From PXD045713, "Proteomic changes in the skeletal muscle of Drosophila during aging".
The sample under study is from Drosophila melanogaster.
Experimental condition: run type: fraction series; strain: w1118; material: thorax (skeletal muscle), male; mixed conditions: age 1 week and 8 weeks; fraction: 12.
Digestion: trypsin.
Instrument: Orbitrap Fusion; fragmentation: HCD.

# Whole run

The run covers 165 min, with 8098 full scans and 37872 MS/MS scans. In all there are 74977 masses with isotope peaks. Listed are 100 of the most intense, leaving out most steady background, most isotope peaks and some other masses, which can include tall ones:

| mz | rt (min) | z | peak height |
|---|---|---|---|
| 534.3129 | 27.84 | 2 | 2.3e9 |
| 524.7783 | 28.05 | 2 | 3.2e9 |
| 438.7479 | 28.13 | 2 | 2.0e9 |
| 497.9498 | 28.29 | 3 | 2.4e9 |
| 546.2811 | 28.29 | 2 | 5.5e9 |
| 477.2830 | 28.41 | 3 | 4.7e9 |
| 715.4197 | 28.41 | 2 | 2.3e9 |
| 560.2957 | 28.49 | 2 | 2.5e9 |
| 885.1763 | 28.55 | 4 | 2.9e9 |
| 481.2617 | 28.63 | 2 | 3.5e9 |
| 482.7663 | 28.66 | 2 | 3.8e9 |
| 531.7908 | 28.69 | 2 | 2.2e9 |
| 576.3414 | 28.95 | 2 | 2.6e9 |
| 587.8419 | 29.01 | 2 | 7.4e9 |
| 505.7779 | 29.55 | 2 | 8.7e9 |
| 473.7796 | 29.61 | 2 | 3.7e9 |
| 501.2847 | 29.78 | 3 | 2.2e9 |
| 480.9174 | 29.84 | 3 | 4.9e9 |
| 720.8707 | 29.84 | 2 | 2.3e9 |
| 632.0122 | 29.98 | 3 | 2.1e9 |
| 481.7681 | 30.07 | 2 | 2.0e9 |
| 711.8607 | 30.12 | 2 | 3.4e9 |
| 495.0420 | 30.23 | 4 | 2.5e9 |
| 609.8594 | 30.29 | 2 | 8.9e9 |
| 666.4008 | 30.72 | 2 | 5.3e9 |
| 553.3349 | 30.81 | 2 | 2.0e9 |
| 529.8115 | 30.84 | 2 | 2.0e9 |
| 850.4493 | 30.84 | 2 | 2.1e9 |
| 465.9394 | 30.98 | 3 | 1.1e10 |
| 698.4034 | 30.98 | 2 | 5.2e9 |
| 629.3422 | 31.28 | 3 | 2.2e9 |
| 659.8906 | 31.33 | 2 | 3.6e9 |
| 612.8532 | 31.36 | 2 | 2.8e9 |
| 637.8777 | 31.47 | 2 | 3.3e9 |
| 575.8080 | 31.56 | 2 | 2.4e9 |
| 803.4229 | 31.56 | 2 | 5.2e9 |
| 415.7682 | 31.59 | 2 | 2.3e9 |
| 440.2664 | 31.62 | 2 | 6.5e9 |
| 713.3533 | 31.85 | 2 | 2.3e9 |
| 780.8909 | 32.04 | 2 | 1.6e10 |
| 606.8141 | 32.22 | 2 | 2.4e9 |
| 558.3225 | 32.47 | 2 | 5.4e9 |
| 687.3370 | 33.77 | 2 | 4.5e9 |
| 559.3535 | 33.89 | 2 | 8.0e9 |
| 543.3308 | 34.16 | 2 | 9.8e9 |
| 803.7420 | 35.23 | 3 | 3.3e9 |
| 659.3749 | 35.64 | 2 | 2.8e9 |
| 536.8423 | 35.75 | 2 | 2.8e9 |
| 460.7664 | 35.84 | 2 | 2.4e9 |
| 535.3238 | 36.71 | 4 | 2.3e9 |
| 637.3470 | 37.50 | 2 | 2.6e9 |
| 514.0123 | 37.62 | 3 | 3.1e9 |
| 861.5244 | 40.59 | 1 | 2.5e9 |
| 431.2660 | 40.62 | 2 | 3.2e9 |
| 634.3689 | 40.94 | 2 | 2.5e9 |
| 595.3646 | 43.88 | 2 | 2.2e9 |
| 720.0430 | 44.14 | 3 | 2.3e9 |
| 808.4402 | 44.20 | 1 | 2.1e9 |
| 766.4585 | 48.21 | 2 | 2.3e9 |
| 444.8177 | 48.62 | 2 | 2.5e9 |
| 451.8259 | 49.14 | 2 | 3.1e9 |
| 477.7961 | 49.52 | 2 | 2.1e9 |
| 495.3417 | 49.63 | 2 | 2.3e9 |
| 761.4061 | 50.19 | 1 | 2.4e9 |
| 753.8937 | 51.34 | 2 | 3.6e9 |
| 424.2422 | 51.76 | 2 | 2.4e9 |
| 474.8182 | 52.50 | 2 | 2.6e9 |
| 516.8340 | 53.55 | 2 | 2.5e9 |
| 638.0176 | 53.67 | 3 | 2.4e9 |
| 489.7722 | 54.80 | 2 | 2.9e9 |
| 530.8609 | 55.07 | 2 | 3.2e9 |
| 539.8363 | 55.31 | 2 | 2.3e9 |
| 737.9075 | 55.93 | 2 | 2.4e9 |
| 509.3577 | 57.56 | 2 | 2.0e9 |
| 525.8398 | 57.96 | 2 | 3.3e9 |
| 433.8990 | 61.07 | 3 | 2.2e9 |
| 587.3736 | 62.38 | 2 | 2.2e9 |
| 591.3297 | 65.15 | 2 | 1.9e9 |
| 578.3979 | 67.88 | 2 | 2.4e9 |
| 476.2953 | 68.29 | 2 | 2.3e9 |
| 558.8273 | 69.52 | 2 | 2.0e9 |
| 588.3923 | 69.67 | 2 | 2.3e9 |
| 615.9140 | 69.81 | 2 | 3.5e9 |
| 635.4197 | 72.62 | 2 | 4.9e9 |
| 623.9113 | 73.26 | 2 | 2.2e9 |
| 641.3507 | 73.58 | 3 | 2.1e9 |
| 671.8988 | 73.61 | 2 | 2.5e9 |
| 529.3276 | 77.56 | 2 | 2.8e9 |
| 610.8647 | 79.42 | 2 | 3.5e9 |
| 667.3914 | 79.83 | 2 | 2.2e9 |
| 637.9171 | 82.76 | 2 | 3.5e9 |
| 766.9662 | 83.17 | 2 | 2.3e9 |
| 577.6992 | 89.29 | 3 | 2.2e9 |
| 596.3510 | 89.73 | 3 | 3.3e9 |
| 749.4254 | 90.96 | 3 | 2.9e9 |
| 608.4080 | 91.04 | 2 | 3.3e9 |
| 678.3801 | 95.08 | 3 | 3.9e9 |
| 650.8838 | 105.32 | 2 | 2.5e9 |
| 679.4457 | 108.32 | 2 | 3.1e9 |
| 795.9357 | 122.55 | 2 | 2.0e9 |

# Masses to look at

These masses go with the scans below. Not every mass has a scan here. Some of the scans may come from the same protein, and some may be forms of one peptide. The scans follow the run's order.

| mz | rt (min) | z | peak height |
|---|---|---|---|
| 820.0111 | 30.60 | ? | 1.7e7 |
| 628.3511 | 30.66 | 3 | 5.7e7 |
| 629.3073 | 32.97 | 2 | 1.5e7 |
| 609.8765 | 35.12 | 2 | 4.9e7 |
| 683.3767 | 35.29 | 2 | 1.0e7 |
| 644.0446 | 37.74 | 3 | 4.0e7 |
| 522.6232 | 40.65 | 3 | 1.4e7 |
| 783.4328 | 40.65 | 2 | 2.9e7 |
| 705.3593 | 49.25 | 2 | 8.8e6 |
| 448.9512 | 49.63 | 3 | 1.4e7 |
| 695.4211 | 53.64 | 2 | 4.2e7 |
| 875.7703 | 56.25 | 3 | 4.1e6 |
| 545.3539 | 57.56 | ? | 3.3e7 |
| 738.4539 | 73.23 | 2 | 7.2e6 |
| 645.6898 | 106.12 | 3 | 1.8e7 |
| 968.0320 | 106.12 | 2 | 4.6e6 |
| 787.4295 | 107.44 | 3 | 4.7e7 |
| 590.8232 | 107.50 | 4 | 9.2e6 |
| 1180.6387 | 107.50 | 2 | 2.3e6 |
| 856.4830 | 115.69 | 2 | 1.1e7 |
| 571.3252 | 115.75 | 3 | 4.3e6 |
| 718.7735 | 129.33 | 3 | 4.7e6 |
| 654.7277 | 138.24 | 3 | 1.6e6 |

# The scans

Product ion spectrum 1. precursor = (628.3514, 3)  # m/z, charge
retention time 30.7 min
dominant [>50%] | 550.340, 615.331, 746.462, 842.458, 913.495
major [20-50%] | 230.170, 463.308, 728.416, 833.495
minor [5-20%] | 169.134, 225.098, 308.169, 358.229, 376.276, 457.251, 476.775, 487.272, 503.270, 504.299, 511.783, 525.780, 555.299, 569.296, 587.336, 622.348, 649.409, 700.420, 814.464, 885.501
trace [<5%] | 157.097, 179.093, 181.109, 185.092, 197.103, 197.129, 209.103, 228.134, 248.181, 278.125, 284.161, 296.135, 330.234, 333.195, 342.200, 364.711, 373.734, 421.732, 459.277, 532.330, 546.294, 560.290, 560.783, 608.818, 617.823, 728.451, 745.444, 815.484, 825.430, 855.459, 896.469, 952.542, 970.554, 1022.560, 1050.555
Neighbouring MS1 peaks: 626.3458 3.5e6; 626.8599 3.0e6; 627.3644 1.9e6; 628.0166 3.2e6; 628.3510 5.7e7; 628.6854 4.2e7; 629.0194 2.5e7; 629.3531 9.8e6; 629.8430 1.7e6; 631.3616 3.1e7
What each peak is:
y1 +K(tmt): 376.276
y2 +S: 463.308
y3 +S: 550.340
y4 +V: 649.409
y5 +P: 746.462
y5++: 373.734
y6 +S: 833.495
y7 +H: 970.554
b1 +(tmt)-Q: 358.229
b2 +E: 487.272
b3 +Q: 615.331
b4 +I: 728.416
b5 +N: 842.458
b6 +A: 913.495
b7 +H: 1050.555
b7++: 525.780
b8++ +S: 569.296
b9++ +P: 617.823
y3-H2O: 532.330
y5-H2O: 728.451
y6-H2O: 815.484
y7-H2O: 952.542
y7-H2O++: 476.775
b5-NH3: 825.430
b6-NH3: 896.469
b8-H2O++: 560.290
b8-NH3++: 560.783
b9-H2O++: 608.818
a1: 330.234
a2: 459.277
a3: 587.336
a4: 700.420
a5: 814.464
a6: 885.501
a7: 1022.560
p-H2O+++: 622.348
internal SP-CO: 157.097
internal PV-CO: 169.134
internal AH-CO: 181.109
internal SP: 185.092
internal HS-CO: 197.103
internal PV: 197.129
internal AH: 209.103
internal HS: 225.098
internal IN: 228.134
internal AHS-H2O: 278.125
internal SPV: 284.161
internal AHS: 296.135
intact tag: 230.170
Best candidate: (tmt)-QEQINAHSPVSSK(tmt)
Reliability: confident, 99%
Source protein: Transforming acidic coiled-coil protein, isoform K (tacc, A0A0B4JD97)

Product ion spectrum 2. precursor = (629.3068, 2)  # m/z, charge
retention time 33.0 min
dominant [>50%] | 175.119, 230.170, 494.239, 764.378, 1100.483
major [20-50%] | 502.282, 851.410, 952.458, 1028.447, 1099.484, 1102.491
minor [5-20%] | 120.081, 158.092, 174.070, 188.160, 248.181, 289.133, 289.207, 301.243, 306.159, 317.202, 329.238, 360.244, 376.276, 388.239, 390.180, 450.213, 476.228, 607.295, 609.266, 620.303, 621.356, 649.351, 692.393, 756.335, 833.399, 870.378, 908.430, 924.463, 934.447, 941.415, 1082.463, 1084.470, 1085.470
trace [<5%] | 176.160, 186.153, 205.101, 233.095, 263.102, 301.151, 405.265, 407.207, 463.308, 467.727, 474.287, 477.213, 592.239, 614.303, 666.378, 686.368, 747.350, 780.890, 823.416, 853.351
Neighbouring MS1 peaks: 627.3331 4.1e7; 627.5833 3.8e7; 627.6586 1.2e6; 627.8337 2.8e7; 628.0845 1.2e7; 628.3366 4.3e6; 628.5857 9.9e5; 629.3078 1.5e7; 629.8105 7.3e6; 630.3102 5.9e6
What each peak is:
y1 +R: 175.119
y2 +M: 306.159
y3 +T: 407.207
y4 +S: 494.239
y5 +D: 609.266
y6 +F: 756.335
y7 +N: 870.378
y8 +A: 941.415
b1 +(tmt)-S: 317.202
b2 +A: 388.239
b3 +N: 502.282
b4 +F: 649.351
b5 +D: 764.378
b6 +S: 851.410
b7 +T: 952.458
y1-NH3: 158.092
y2-NH3: 289.133
y3-NH3: 390.180
y4-H2O: 476.228
y4-NH3: 477.213
y5-NH3: 592.239
y7-NH3: 853.351
b5-NH3: 747.350
b6-H2O: 833.399
b7-H2O: 934.447
a1: 289.207
a2: 360.244
a3: 474.287
a4: 621.356
a6: 823.416
a7: 924.463
p-H2O++: 620.303
internal TM-CO: 205.101
internal TM: 233.095
internal FD: 263.102
imm. F: 120.081
intact tag: 230.170
Best candidate: (tmt)-SANFDSTMR
Reliability: confident, 99%
Source protein: No-mechanoreceptor potential A long isoform (nompA, Q9BMD5)

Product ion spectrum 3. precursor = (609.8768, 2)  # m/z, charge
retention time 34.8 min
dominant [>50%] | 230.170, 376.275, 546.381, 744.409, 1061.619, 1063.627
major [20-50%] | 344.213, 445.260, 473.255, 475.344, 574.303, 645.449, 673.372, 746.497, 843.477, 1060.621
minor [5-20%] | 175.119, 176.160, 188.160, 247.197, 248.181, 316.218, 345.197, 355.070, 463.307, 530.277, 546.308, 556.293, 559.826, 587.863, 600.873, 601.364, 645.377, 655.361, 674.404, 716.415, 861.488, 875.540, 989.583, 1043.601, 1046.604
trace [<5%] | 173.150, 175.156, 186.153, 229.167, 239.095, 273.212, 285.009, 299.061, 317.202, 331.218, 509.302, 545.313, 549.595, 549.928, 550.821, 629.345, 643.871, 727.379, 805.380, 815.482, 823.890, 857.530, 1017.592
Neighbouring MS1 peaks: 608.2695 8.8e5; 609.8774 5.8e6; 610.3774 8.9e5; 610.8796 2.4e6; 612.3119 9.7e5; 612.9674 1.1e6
What each peak is:
y1 +K(tmt): 376.275
y2 +V: 475.344
y3 +A: 546.381
y4 +V: 645.449
y5 +T: 746.497
y6 +E: 875.540
b1 +(tmt)-N: 344.213
b2 +E: 473.255
b3 +T: 574.303
b4 +V: 673.372
b5 +A: 744.409
b6 +V: 843.477
y6-H2O: 857.530
b3-H2O: 556.293
b4-H2O: 655.361
b5-NH3: 727.379
a1: 316.218
a2: 445.260
a3: 546.308
a4: 645.377
a5: 716.415
a6: 815.482
p-H2O++: 600.873
p-NH3++: 601.364
intact tag: 230.170
Best candidate: (tmt)-NETVAVK(tmt)
Reliability: confident, 99%
Source protein: Aluminum tubes, isoform G (alt, Q960Y8)

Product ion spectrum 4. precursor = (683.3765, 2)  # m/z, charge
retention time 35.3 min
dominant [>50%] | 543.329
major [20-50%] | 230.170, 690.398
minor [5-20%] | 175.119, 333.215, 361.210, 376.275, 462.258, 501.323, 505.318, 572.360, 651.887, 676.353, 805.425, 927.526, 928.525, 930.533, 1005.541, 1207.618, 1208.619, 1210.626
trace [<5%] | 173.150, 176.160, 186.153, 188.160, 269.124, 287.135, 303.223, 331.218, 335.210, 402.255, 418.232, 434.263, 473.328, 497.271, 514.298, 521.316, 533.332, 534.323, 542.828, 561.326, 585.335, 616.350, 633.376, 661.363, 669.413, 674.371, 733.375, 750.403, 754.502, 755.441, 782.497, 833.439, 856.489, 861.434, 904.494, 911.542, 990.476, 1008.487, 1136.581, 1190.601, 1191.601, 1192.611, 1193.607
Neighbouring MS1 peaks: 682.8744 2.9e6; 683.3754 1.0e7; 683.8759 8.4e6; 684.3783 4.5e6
What each peak is:
y1 +K(tmt): 376.275
y2 +E: 505.318
y3 +Q: 633.376
y4 +G: 690.398
y5 +D: 805.425
y6 +V: 904.494
y7 +T: 1005.541
b1 +(tmt)-M: 361.210
b2 +T: 462.258
b3 +V: 561.326
b4 +D: 676.353
b5 +G: 733.375
b6 +Q: 861.434
b7 +E: 990.476
y3-NH3: 616.350
a1: 333.215
a2: 434.263
a3: 533.332
a6: 833.439
p-H2O++: 674.371
intact tag: 230.170
Best candidate: (tmt)-MTVDGQEK(tmt)
Reliability: confident, 99%
Source protein: GTPase-GDP dissociation stimulator vimar (vimar, A1Z6S7)

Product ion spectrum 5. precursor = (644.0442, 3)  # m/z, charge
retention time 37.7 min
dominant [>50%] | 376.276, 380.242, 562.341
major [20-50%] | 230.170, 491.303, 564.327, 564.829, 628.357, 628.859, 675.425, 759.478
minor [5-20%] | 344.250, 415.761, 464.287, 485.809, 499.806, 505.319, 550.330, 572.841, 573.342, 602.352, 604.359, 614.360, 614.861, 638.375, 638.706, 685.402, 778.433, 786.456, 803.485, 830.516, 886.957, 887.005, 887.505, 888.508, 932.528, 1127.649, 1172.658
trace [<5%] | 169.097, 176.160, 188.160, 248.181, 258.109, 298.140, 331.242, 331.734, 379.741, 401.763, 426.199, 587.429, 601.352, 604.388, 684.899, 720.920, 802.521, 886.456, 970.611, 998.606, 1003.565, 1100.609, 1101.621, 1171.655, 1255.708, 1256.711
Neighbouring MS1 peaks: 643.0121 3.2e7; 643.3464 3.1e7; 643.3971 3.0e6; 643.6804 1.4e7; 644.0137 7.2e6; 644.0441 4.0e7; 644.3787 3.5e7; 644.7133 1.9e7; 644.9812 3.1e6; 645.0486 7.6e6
What each peak is:
y1 +K(tmt): 376.276
y2 +D: 491.303
y3 +A: 562.341
y4 +I: 675.425
y5 +Q: 803.485
y6 +E: 932.528
y7 +A: 1003.565
y8 +P: 1100.609
y9 +A: 1171.655
b1 +(tmt)-K(tmt): 587.429
b3 +GD: 759.478
b3++: 380.242
b4 +A: 830.516
b4++: 415.761
b5++ +P: 464.287
b6 +A: 998.606
b6++: 499.806
b7 +E: 1127.649
b7++: 564.327
b8 +Q: 1255.708
b8++: 628.357
b9++ +I: 684.899
y5-NH3: 786.456
a4: 802.521
a6: 970.611
p-NH3+++: 638.375
internal AP: 169.097
internal EQ: 258.109
internal PAE: 298.140
internal PAEQ: 426.199
intact tag: 230.170
b7++ 13C: 564.829
b8++ 13C: 628.859
p-NH3+++ 13C: 638.706
y9 13C: 1172.658
b8 13C: 1256.711
Best candidate: (tmt)-K(tmt)GDAPAEQIADK(tmt)
Reliability: confident, 99%
Source protein: GTPase-GDP dissociation stimulator vimar (vimar, A1Z6S7)

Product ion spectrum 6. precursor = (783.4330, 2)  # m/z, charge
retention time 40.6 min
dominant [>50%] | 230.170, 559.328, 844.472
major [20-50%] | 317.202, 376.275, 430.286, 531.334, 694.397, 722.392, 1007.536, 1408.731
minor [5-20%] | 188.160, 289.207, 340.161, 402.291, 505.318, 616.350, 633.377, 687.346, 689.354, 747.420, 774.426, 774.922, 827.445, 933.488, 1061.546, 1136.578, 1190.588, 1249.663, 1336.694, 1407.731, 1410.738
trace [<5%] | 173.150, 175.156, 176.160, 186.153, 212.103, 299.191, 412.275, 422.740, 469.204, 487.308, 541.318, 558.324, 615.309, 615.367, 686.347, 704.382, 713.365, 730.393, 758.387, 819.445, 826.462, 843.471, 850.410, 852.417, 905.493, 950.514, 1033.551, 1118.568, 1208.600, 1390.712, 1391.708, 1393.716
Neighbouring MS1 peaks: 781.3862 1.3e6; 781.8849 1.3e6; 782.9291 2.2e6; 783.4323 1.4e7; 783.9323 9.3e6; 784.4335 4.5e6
What each peak is:
y1 +K(tmt): 376.275
y2 +E: 505.318
y3 +Q: 633.377
y4 +N: 747.420
y5 +P: 844.472
y5++: 422.740
y6 +Y: 1007.536
y7 +E: 1136.578
y8 +L: 1249.663
b1 +(tmt)-S: 317.202
b2 +L: 430.286
b3 +E: 559.328
b4 +Y: 722.392
b5 +P: 819.445
b6 +N: 933.488
b7 +Q: 1061.546
b8 +E: 1190.588
y2-H2O: 487.308
y3-H2O: 615.367
y3-NH3: 616.350
y4-NH3: 730.393
y5-H2O: 826.462
y5-NH3: 827.445
y7-H2O: 1118.568
b2-H2O: 412.275
b3-H2O: 541.318
b4-H2O: 704.382
a1: 289.207
a2: 402.291
a3: 531.334
a4: 694.397
a6: 905.493
a7: 1033.551
p-H2O++: 774.426
p-NH3++: 774.922
internal PN: 212.103
internal PNQ: 340.161
internal PNQE: 469.204
intact tag: 230.170
Best candidate: (tmt)-SLEYPNQEK(tmt)
Reliability: confident, 99%
Source protein: Transforming acidic coiled-coil protein, isoform K (tacc, A0A0B4JD97)

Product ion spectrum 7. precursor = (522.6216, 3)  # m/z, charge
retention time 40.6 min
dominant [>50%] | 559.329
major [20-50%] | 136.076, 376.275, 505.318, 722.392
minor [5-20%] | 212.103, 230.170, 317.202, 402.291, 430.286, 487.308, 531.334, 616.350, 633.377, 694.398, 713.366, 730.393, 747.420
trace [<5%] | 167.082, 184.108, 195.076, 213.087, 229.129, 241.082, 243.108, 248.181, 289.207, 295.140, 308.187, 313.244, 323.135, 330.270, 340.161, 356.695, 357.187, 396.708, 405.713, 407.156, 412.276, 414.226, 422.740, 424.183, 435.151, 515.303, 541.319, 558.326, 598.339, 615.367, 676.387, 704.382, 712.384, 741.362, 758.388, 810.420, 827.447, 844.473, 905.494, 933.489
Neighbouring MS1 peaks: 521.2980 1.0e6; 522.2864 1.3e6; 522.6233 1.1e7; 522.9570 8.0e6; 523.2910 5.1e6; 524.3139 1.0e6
Same neutral mass as scan 6, in a different charge state and at about the same time. Recurring here: that scan's b4, b6, y1, y2, y3, y4, y5 and y5++.
What each peak is:
y1 +K(tmt): 376.275
y2 +E: 505.318
y3 +Q: 633.377
y4 +N: 747.420
y5 +P: 844.473
y5++: 422.740
b1 +(tmt)-S: 317.202
b2 +L: 430.286
b3 +E: 559.329
b4 +Y: 722.392
b6 +PN: 933.489
y2-H2O: 487.308
y3-H2O: 615.367
y3-NH3: 616.350
y3-H2O++: 308.187
y4-NH3: 730.393
y5-NH3: 827.447
y5-NH3++: 414.226
b2-H2O: 412.276
b3-H2O: 541.319
b4-H2O: 704.382
a1: 289.207
a2: 402.291
a3: 531.334
a4: 694.398
a6: 905.494
internal PN-CO: 184.108
internal PN: 212.103
internal NQ: 243.108
internal PNQ: 340.161
imm. Y: 136.076
intact tag: 230.170
Best candidate: (tmt)-SLEYPNQEK(tmt)
Reliability: confident, 99%
Source protein: Transforming acidic coiled-coil protein, isoform K (tacc, A0A0B4JD97)

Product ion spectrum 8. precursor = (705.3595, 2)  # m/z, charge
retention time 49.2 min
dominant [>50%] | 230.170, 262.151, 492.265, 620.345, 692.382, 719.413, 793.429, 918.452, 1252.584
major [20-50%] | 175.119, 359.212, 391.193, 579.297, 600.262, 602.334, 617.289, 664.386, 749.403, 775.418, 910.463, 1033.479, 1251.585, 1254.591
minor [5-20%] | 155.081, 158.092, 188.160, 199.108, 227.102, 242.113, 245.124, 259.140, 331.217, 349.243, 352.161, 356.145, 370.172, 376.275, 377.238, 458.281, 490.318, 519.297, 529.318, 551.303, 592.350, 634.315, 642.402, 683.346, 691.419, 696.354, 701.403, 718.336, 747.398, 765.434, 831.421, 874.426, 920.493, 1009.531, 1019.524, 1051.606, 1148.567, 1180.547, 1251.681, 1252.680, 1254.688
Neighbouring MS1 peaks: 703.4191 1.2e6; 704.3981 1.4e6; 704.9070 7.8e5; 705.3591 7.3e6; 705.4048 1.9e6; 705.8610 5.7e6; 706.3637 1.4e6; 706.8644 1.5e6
What each peak is:
y1 +R: 175.119
y2 +S: 262.151
y3 +E: 391.193
y5 +PE: 617.289
y6 +T: 718.336
y7 +L: 831.421
y8 +S: 918.452
y9 +D: 1033.479
b1 +(tmt)-F: 377.238
b2 +D: 492.265
b3 +S: 579.297
b4 +L: 692.382
b5 +T: 793.429
b7 +PE: 1019.524
b8 +E: 1148.567
y1-NH3: 158.092
y2-NH3: 245.124
y5-NH3: 600.262
b5-H2O: 775.418
a1: 349.243
a3: 551.303
a4: 664.386
a5: 765.434
p-H2O++: 696.354
internal TP: 199.108
internal PE: 227.102
internal PEE: 356.145
intact tag: 230.170
Best candidate: (tmt)-FDSLTPEESR
Reliability: confident, 99%
Source protein: Reticulocalbin-3 (scf, Q9W0H8)

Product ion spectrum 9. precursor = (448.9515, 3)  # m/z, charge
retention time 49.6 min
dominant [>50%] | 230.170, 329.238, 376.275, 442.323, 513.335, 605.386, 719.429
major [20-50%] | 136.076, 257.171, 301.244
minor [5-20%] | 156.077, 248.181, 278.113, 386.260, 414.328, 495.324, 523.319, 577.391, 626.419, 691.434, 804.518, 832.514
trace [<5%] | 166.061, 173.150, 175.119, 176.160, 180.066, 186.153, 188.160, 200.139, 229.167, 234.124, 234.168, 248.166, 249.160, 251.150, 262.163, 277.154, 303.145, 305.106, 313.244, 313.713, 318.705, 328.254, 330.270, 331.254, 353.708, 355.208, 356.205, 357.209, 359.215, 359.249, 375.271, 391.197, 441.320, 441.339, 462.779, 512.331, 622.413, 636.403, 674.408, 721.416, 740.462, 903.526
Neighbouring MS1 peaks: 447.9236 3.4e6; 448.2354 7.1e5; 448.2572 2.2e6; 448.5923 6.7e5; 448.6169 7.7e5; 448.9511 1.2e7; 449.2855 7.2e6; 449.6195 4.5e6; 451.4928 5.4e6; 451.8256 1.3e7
What each peak is: nothing assigned
Best candidate: not identified

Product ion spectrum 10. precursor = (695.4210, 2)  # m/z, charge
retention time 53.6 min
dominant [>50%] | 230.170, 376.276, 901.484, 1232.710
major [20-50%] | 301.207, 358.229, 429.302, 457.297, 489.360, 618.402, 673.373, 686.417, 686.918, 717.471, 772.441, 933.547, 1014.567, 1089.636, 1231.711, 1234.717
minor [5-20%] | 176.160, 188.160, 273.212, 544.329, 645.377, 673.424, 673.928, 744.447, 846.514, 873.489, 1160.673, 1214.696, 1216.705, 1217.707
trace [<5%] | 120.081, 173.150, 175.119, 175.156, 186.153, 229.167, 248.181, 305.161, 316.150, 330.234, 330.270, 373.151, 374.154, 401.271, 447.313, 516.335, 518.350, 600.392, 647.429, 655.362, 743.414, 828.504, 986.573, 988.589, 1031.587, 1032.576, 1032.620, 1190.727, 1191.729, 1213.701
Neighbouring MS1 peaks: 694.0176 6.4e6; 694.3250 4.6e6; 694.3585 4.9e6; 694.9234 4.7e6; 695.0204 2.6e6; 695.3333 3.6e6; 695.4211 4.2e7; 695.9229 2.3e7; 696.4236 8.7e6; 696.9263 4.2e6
What each peak is:
y1 +K(tmt): 376.276
y2 +L: 489.360
y3 +E: 618.402
y4 +V: 717.471
y5 +E: 846.514
y6 +S: 933.547
y7 +V: 1032.620
y8 +G: 1089.636
b1 +(tmt)-A: 301.207
b2 +G: 358.229
b3 +V: 457.297
b4 +S: 544.329
b5 +E: 673.373
b6 +V: 772.441
b7 +E: 901.484
b8 +L: 1014.567
y3-H2O: 600.392
y5-H2O: 828.504
b5-H2O: 655.362
a1: 273.212
a2: 330.234
a3: 429.302
a4: 516.335
a5: 645.377
a6: 744.447
a7: 873.489
a8: 986.573
p-H2O++: 686.417
internal VSE: 316.150
intact tag: 230.170
p-H2O++ 13C: 686.918
Best candidate: (tmt)-AGVSEVELK(tmt)
Reliability: confident, 99%
Source protein: RE12101p (WASp, Q9VAT0)

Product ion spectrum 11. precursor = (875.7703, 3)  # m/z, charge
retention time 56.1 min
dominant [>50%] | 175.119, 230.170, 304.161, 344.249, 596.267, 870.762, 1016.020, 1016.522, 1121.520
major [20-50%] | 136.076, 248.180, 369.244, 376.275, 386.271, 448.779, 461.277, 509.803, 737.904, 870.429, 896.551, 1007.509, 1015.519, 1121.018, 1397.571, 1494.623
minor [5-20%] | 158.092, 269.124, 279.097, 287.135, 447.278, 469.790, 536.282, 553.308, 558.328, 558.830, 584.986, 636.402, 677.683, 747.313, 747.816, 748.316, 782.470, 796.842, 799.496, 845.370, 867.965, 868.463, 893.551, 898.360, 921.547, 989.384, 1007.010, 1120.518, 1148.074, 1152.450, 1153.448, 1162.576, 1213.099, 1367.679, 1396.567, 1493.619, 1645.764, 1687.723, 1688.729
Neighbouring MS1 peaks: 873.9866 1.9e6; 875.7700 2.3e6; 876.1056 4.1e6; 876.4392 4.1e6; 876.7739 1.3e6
What each peak is:
y1 +R: 175.119
y2 +E: 304.161
y4 +YE: 596.267
y7 +DYD: 989.384
y8 +Y: 1152.450
y10 +PF: 1396.567
y11 +P: 1493.619
y11++: 747.313
y13 +PP: 1687.723
y18++: 1120.518
b1 +(tmt)-R: 386.271
b5: 782.470
b6++ +R: 469.790
b15++: 1015.519
y1-NH3: 158.092
y2-NH3: 287.135
b4-NH3: 636.402
b6-NH3: 921.547
b6-NH3++: 461.277
b7-NH3++: 509.803
b8-NH3++: 558.328
b13-NH3++: 867.965
b15-NH3++: 1007.010
internal PPPPF: 536.282
internal PGLER: 553.308
imm. Y: 136.076
intact tag: 230.170
b8-NH3++ 13C: 558.830
y11++ 13C: 747.816
y11++ 13C2: 748.316
b13-NH3++ 13C: 868.463
b15++ 13C: 1016.020
b15++ 13C2: 1016.522
y8 13C: 1153.448
y10 13C: 1397.571
Best candidate: (tmt)-RPGLERPPPPFYDYDYEER
Reliability: confident, 99%
Source protein: No-mechanoreceptor potential A long isoform (nompA, Q9BMD5)

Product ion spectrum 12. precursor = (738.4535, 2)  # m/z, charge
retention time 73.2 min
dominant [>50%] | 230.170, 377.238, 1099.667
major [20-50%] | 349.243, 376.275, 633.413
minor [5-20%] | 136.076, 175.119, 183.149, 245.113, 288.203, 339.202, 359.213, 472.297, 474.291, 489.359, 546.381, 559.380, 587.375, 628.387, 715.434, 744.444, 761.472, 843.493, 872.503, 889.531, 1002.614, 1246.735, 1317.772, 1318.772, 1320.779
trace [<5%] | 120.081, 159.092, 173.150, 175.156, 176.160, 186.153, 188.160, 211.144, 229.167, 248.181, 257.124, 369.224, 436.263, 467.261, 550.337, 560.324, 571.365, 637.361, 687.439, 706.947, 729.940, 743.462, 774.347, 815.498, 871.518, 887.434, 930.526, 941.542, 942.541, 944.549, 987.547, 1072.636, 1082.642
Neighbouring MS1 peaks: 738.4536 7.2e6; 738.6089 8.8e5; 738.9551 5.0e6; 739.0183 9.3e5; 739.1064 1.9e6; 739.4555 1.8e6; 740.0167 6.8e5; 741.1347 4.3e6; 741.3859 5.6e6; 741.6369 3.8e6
What each peak is:
y1 +K(tmt): 376.275
y2 +L: 489.359
y3 +G: 546.381
y4 +S: 633.413
y5 +Q: 761.472
y6 +Q: 889.531
y7 +I: 1002.614
y8 +P: 1099.667
y8++: 550.337
b1 +(tmt)-F: 377.238
b2 +P: 474.291
b3 +I: 587.375
b4 +Q: 715.434
b5 +Q: 843.493
b6 +S: 930.526
b7 +G: 987.547
y5-H2O: 743.462
y5-NH3: 744.444
y6-H2O: 871.518
y6-NH3: 872.503
y6-H2O++: 436.263
y8-NH3: 1082.642
a1: 349.243
a3: 559.380
a4: 687.439
a5: 815.498
p-NH3++: 729.940
internal PI-CO: 183.149
internal PI: 211.144
internal QQ: 257.124
internal PIQ: 339.202
internal PIQQ: 467.261
imm. F: 120.081
intact tag: 230.170
Best candidate: (tmt)-FPIQQSGLK(tmt)
Reliability: confident, 99%
Source protein: LD40589p (Dmel\CG9839, Q9VHL1)

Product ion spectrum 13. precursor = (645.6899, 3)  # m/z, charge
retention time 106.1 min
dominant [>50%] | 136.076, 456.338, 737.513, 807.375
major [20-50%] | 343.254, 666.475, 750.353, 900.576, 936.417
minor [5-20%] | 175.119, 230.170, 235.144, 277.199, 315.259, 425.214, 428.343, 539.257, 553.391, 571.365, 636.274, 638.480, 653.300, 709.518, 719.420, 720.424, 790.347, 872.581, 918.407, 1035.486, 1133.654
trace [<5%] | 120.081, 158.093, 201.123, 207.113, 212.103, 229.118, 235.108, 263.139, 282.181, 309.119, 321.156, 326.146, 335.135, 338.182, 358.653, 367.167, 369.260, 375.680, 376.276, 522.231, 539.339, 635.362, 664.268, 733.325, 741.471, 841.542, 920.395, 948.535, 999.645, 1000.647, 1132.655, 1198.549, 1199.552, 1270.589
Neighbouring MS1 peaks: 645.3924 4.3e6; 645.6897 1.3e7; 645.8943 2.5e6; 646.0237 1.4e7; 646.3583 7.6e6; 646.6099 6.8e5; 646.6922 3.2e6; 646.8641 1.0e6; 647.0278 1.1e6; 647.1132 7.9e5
What each peak is:
y1 +R: 175.119
y2 +Y: 338.182
y3 +S: 425.214
y4 +N: 539.257
y5 +N: 653.300
y6 +P: 750.353
y6++: 375.680
y7 +G: 807.375
y8 +E: 936.417
y9 +V: 1035.486
y10 +Y: 1198.549
b1 +(tmt)-L: 343.254
b2 +L: 456.338
b3 +P: 553.391
b4 +I: 666.475
b5 +A: 737.513
b6 +Y: 900.576
b7 +V: 999.645
y1-NH3: 158.093
y2-NH3: 321.156
y4-NH3: 522.231
y5-NH3: 636.274
y6-NH3: 733.325
y6-NH3++: 367.167
y7-NH3: 790.347
y8-H2O: 918.407
a1: 315.259
a2: 428.343
a4: 638.480
a5: 709.518
a6: 872.581
internal VE-CO: 201.123
internal AY-CO: 207.113
internal PN: 212.103
internal VE: 229.118
internal AY: 235.108
internal YV-CO: 235.144
internal YV: 263.139
internal PIA: 282.181
internal PNN: 326.146
imm. Y: 136.076
intact tag: 230.170
b7 13C: 1000.647
y10 13C: 1199.552
Best candidate: (tmt)-LLPIAYVEGPNNSYR
Reliability: confident, 99%
Source protein: FI20020p1 (Nt5c, A1Z7V9)

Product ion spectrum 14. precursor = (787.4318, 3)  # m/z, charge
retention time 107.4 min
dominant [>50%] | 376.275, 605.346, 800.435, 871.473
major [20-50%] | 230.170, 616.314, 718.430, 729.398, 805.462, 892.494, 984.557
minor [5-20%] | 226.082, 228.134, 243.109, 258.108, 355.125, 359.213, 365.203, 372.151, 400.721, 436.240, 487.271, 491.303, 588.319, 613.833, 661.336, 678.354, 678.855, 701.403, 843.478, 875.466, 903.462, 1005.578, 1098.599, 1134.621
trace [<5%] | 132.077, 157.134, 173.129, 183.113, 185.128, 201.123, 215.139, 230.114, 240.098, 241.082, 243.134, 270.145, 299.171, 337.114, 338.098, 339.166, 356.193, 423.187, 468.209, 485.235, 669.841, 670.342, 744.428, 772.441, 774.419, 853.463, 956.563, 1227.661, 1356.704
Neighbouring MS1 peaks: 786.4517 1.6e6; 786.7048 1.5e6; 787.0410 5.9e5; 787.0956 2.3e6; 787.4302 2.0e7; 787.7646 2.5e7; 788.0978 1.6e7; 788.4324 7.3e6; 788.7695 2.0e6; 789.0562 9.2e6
What each peak is:
y1 +K(tmt): 376.275
y2 +D: 491.303
y3 +N: 605.346
y4 +L: 718.430
y5 +S: 805.462
y6 +S: 892.494
y7 +L: 1005.578
y8 +E: 1134.621
b1 +(tmt)-E: 359.213
b2 +Q: 487.271
b3 +E: 616.314
b4 +L: 729.398
b5 +A: 800.435
b6 +A: 871.473
b7 +L: 984.557
b8 +N: 1098.599
y4-NH3: 701.403
y6-NH3: 875.466
b6-H2O: 853.463
a3: 588.319
a5: 772.441
a6: 843.478
a7: 956.563
internal LA-CO: 157.134
internal LS-CO: 173.129
internal LS-H2O: 183.113
internal LA: 185.128
internal LS: 201.123
internal EL-CO: 215.139
internal LN: 228.134
internal QE-CO: 230.114
internal QE-H2O: 240.098
internal NQ: 243.109
internal EL: 243.134
internal QE: 258.108
internal ALN: 299.171
internal LNQ: 356.193
internal NQE: 372.151
internal LNQE: 485.235
intact tag: 230.170
Best candidate: (tmt)-EQELAALNQELSSLNDK(tmt)
Reliability: confident, 99%
Source protein: Aluminum tubes, isoform G (alt, Q960Y8)

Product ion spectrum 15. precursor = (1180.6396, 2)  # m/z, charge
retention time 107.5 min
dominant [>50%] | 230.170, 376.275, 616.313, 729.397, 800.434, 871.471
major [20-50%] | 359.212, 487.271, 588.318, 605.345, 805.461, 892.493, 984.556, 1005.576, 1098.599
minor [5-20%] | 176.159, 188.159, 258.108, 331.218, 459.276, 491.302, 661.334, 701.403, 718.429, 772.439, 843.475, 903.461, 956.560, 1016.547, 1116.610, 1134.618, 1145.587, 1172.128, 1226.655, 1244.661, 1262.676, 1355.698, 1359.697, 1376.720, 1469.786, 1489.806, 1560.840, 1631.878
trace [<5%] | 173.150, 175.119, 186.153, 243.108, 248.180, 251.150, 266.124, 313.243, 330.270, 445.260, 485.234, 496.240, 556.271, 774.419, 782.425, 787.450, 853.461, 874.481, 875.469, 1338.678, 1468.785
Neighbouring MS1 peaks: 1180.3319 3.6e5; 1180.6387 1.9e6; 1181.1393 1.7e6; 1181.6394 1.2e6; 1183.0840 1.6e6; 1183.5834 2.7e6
Same neutral mass as scan 14, at another charge and at about the same time. Shared peaks include scan 14's y1, y2, y3, y4, y5, y6, y7 and y8.
What each peak is:
y1 +K(tmt): 376.275
y2 +D: 491.302
y3 +N: 605.345
y4 +L: 718.429
y5 +S: 805.461
y6 +S: 892.493
y7 +L: 1005.576
y8 +E: 1134.618
y9 +Q: 1262.676
y10 +N: 1376.720
y11 +L: 1489.806
y12 +A: 1560.840
y13 +A: 1631.878
b1 +(tmt)-E: 359.212
b2 +Q: 487.271
b3 +E: 616.313
b4 +L: 729.397
b5 +A: 800.434
b6 +A: 871.471
b7 +L: 984.556
b8 +N: 1098.599
b9 +Q: 1226.655
b10 +E: 1355.698
b11 +L: 1468.785
y4-NH3: 701.403
y5-H2O: 787.450
y6-H2O: 874.481
y6-NH3: 875.469
y8-H2O: 1116.610
y9-H2O: 1244.661
y10-NH3: 1359.697
b5-H2O: 782.425
b6-H2O: 853.461
b10-NH3: 1338.678
a1: 331.218
a2: 459.276
a3: 588.318
a5: 772.439
a6: 843.475
a7: 956.560
p-NH3++: 1172.128
internal NQ: 243.108
internal QE: 258.108
internal LNQE: 485.234
intact tag: 230.170
b11 13C: 1469.786
Best candidate: (tmt)-EQELAALNQELSSLNDK(tmt)
Reliability: confident, 99%
Source protein: Aluminum tubes, isoform G (alt, Q960Y8)

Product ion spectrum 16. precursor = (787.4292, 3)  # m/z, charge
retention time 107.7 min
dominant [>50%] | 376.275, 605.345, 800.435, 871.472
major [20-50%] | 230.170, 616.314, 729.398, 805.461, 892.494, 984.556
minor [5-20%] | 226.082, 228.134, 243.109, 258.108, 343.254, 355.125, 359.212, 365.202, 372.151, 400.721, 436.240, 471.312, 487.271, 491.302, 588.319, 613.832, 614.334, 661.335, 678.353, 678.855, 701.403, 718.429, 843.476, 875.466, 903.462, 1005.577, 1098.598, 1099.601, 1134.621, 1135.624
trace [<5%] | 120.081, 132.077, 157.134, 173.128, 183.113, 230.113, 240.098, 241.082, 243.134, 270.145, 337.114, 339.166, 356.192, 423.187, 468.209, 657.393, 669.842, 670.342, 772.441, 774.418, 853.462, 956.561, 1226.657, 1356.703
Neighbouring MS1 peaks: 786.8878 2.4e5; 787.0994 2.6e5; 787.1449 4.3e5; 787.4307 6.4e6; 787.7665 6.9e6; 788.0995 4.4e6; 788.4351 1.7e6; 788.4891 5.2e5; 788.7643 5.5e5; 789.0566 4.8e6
The same neutral mass as scan 15, in a different charge state and at about the same time. Recurring here: scan 15's y1, y2, y3, y4, y5, y6, y7 and y8.
What each peak is:
y1 +K(tmt): 376.275
y2 +D: 491.302
y3 +N: 605.345
y4 +L: 718.429
y5 +S: 805.461
y6 +S: 892.494
y7 +L: 1005.577
y8 +E: 1134.621
b1 +(tmt)-E: 359.212
b2 +Q: 487.271
b3 +E: 616.314
b4 +L: 729.398
b5 +A: 800.435
b6 +A: 871.472
b7 +L: 984.556
b8 +N: 1098.598
b9 +Q: 1226.657
y4-NH3: 701.403
y6-NH3: 875.466
b6-H2O: 853.462
a3: 588.319
a5: 772.441
a6: 843.476
a7: 956.561
internal LN: 228.134
internal QE-CO: 230.113
internal QE-H2O: 240.098
internal NQ: 243.109
internal EL: 243.134
internal QE: 258.108
internal LNQ: 356.192
internal NQE: 372.151
intact tag: 230.170
b8 13C: 1099.601
y8 13C: 1135.624
Best candidate: (tmt)-EQELAALNQELSSLNDK(tmt)
Reliability: confident, 99%
Source protein: Aluminum tubes, isoform G (alt, Q960Y8)

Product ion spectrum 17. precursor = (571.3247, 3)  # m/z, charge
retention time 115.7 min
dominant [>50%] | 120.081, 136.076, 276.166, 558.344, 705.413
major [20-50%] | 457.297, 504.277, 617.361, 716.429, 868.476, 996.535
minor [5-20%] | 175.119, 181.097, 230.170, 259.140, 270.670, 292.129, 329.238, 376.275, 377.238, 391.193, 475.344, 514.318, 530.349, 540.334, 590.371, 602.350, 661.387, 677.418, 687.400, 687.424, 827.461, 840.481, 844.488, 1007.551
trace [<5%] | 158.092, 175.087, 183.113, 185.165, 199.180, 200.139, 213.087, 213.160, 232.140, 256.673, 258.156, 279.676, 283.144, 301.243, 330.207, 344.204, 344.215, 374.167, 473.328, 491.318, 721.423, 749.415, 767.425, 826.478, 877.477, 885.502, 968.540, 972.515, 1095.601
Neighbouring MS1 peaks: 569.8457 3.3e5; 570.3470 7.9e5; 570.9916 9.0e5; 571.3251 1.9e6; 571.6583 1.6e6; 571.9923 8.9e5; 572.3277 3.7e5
What each peak is:
y1 +R: 175.119
y2 +T: 276.166
y3 +D: 391.193
y4 +I: 504.277
y5 +L: 617.361
y6 +V: 716.429
y7 +Q: 844.488
y8 +Y: 1007.551
b1 +(tmt)-V: 329.238
b2 +Q: 457.297
b3 +T: 558.344
b4 +F: 705.413
b5 +Y: 868.476
b6 +Q: 996.535
b7 +V: 1095.601
y1-NH3: 158.092
y2-H2O: 258.156
y2-NH3: 259.140
y3-NH3: 374.167
y7-H2O: 826.478
y7-NH3: 827.461
b3-H2O: 540.334
b4-H2O: 687.400
a1: 301.243
a3: 530.349
a4: 677.418
a5: 840.481
a6: 968.540
internal VL-CO: 185.165
internal VL: 213.160
internal YQ: 292.129
imm. F: 120.081
imm. Y: 136.076
intact tag: 230.170
Best candidate: (tmt)-VQTFYQVLIDTR
Reliability: confident, 99%
Source protein: Polymerase (DNA-directed), delta interacting protein 2, isoform B (POLDIP2, Q8IPQ6)

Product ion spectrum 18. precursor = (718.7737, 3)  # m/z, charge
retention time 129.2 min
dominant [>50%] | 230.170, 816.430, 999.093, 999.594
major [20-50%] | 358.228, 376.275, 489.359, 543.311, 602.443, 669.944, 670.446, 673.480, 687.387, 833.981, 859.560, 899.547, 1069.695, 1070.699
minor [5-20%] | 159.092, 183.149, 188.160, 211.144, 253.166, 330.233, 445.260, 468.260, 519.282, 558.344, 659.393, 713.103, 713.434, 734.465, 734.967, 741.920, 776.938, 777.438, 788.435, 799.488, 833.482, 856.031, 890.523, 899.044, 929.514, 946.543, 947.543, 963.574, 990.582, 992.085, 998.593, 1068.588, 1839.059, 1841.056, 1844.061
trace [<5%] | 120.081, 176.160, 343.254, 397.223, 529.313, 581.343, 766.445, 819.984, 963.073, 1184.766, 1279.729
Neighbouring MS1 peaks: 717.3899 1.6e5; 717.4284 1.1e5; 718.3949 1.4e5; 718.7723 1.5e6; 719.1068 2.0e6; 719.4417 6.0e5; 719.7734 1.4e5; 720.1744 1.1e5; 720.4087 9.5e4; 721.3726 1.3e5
What each peak is:
y1 +K(tmt): 376.275
y2 +I: 489.359
y3 +L: 602.443
y4 +A: 673.480
y5 +W: 859.560
y7 +PI: 1069.695
y9++ +LR: 669.944
y10++ +E: 734.465
y13++ +SLE: 899.044
b1 +(tmt)-Q: 358.228
b2 +S: 445.260
b3 +L: 558.344
b4 +E: 687.387
b5 +E: 816.430
b6 +L: 929.514
b7++ +R: 543.311
b11++: 776.938
b12++ +L: 833.482
y13-NH3++: 890.523
b7-NH3: 1068.588
a1: 330.233
a4: 659.393
a5: 788.435
p-NH3+++: 713.103
internal PI-CO: 183.149
internal PI: 211.144
internal PIW: 397.223
internal PIWA: 468.260
internal PIWAL: 581.343
imm. W: 159.092
intact tag: 230.170
y9++ 13C: 670.446
p-NH3+++ 13C: 713.434
y7 13C: 1070.699
Best candidate: (tmt)-QSLEELRPIWALIK(tmt)
Reliability: confident, 99%
Source protein: RE46661p (Q29R39)

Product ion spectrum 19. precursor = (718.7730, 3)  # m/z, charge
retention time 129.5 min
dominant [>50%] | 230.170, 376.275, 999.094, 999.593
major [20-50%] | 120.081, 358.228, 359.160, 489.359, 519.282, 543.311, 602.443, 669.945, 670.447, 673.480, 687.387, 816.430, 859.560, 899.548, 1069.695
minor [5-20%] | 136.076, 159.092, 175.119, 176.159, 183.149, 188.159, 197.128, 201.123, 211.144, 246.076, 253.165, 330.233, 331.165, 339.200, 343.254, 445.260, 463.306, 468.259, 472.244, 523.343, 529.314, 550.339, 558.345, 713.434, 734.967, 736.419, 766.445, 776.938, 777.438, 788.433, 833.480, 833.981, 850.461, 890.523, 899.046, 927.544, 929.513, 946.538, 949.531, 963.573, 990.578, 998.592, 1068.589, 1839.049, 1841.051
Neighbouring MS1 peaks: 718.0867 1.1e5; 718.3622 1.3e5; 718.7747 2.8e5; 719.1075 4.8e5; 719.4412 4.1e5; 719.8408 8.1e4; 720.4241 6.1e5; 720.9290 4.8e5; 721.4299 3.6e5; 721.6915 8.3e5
The same precursor as scan 18 and at about the same time. Recurring here: scan 18's y1, y2, y3, y4, y5, y7, y9++ and y13++.
What each peak is:
y1 +K(tmt): 376.275
y2 +I: 489.359
y3 +L: 602.443
y4 +A: 673.480
y5 +W: 859.560
y7 +PI: 1069.695
y9++ +LR: 669.945
y13++: 899.046
b1 +(tmt)-Q: 358.228
b2 +S: 445.260
b3 +L: 558.345
b4 +E: 687.387
b5 +E: 816.430
b6 +L: 929.513
b7++ +R: 543.311
b11++: 776.938
b12++ +L: 833.480
y13-NH3++: 890.523
b7-NH3: 1068.589
a1: 330.233
a5: 788.433
internal PIWA: 468.259
imm. W: 159.092
intact tag: 230.170
y9++ 13C: 670.447
b11++ 13C: 777.438
Best candidate: (tmt)-QSLEELRPIWALIK(tmt)
Reliability: confident, 99%
Source protein: RE46661p (Q29R39)

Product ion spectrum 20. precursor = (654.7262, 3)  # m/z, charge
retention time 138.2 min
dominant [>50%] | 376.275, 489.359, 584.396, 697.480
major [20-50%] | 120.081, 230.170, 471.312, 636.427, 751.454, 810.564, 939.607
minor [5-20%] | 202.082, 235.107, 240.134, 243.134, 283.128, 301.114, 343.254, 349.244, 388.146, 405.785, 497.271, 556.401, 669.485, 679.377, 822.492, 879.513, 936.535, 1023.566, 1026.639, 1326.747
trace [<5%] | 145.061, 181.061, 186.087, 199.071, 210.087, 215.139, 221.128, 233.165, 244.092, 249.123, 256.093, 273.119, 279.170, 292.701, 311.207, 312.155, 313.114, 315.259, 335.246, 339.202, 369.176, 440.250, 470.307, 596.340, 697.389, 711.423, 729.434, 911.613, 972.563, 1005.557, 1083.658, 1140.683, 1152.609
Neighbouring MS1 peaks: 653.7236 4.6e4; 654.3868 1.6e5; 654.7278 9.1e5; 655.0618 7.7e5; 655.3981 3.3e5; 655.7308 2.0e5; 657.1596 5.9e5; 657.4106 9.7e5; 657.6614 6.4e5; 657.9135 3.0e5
What each peak is:
y1 +K(tmt): 376.275
y2 +L: 489.359
y3 +F: 636.427
y4 +D: 751.454
y5 +A: 822.492
y6 +G: 879.513
y7 +G: 936.535
y8 +S: 1023.566
y9 +E: 1152.609
b1 +(tmt)-I: 343.254
b2 +Q: 471.312
b3 +L: 584.396
b4 +I: 697.480
b5 +L: 810.564
b6 +E: 939.607
b7 +S: 1026.639
b8 +G: 1083.658
b9 +G: 1140.683
b11 +AD: 1326.747
y8-H2O: 1005.557
a1: 315.259
a3: 556.401
a4: 669.485
a6: 911.613
internal SG: 145.061
internal GGA: 186.087
internal SGG: 202.082
internal LE-CO: 215.139
internal LE: 243.134
internal GAD: 244.092
internal SGGA: 273.119
internal GGAD: 301.114
imm. F: 120.081
intact tag: 230.170
Best candidate: (tmt)-IQLILESGGADFLK(tmt)
Reliability: confident, 99%
Source protein: LD38128p (Ugt316A1, Q9VVW2)

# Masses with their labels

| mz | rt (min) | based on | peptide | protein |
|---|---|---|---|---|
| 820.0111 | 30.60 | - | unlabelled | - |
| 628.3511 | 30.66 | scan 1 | (tmt)-QEQINAHSPVSSK(tmt) | tacc |
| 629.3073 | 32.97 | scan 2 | (tmt)-SANFDSTMR | nompA |
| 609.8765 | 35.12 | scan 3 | (tmt)-NETVAVK(tmt) | alt |
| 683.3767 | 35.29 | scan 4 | (tmt)-MTVDGQEK(tmt) | vimar |
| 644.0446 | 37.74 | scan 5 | (tmt)-K(tmt)GDAPAEQIADK(tmt) | vimar |
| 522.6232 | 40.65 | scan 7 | (tmt)-SLEYPNQEK(tmt) | tacc |
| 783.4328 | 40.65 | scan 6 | (tmt)-SLEYPNQEK(tmt) | tacc |
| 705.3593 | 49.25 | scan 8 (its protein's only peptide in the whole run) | (tmt)-FDSLTPEESR | scf (rests on one peptide) |
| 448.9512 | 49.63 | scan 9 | unlabelled | - |
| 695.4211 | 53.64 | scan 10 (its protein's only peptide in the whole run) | (tmt)-AGVSEVELK(tmt) | WASp (rests on one peptide) |
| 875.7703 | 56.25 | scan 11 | (tmt)-RPGLERPPPPFYDYDYEER | nompA |
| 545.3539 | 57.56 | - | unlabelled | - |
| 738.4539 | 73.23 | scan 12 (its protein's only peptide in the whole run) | (tmt)-FPIQQSGLK(tmt) | LD40589p (Q9VHL1) (rests on one peptide) |
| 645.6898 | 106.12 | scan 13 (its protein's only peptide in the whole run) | (tmt)-LLPIAYVEGPNNSYR | Nt5c (rests on one peptide) |
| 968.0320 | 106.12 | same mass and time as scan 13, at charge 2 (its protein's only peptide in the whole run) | (tmt)-LLPIAYVEGPNNSYR | Nt5c (rests on one peptide) |
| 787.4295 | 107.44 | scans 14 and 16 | (tmt)-EQELAALNQELSSLNDK(tmt) | alt |
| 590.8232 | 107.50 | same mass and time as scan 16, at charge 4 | (tmt)-EQELAALNQELSSLNDK(tmt) | alt |
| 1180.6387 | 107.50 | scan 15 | (tmt)-EQELAALNQELSSLNDK(tmt) | alt |
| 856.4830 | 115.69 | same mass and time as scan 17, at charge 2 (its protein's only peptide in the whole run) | (tmt)-VQTFYQVLIDTR | POLDIP2 (rests on one peptide) |
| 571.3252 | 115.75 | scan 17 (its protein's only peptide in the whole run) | (tmt)-VQTFYQVLIDTR | POLDIP2 (rests on one peptide) |
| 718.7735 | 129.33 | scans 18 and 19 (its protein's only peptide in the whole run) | (tmt)-QSLEELRPIWALIK(tmt) | RE46661p (Q29R39) (rests on one peptide) |
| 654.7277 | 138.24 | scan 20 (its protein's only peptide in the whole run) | (tmt)-IQLILESGGADFLK(tmt) | Ugt316A1 (rests on one peptide) |

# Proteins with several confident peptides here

- Scans 1, 6 and 7: 2 peptides of Transforming acidic coiled-coil protein, isoform K (tacc, A0A0B4JD97). These scans cover residues 427-435 and 494-506 of its 1322 residues.
- Scans 2 and 11: 2 peptides of No-mechanoreceptor potential A long isoform (nompA, Q9BMD5). These scans cover residues 195-203 and 806-824 of its 1557 residues.
- Scans 3, 14, 15 and 16: 2 peptides of Aluminum tubes, isoform G (alt, Q960Y8). These scans cover residues 165-171 and 403-419 of its 874 residues.
- Scans 4 and 5: 2 peptides of GTPase-GDP dissociation stimulator vimar (vimar, A1Z6S7). These scans cover residues 429-436 and 490-501 of its 635 residues.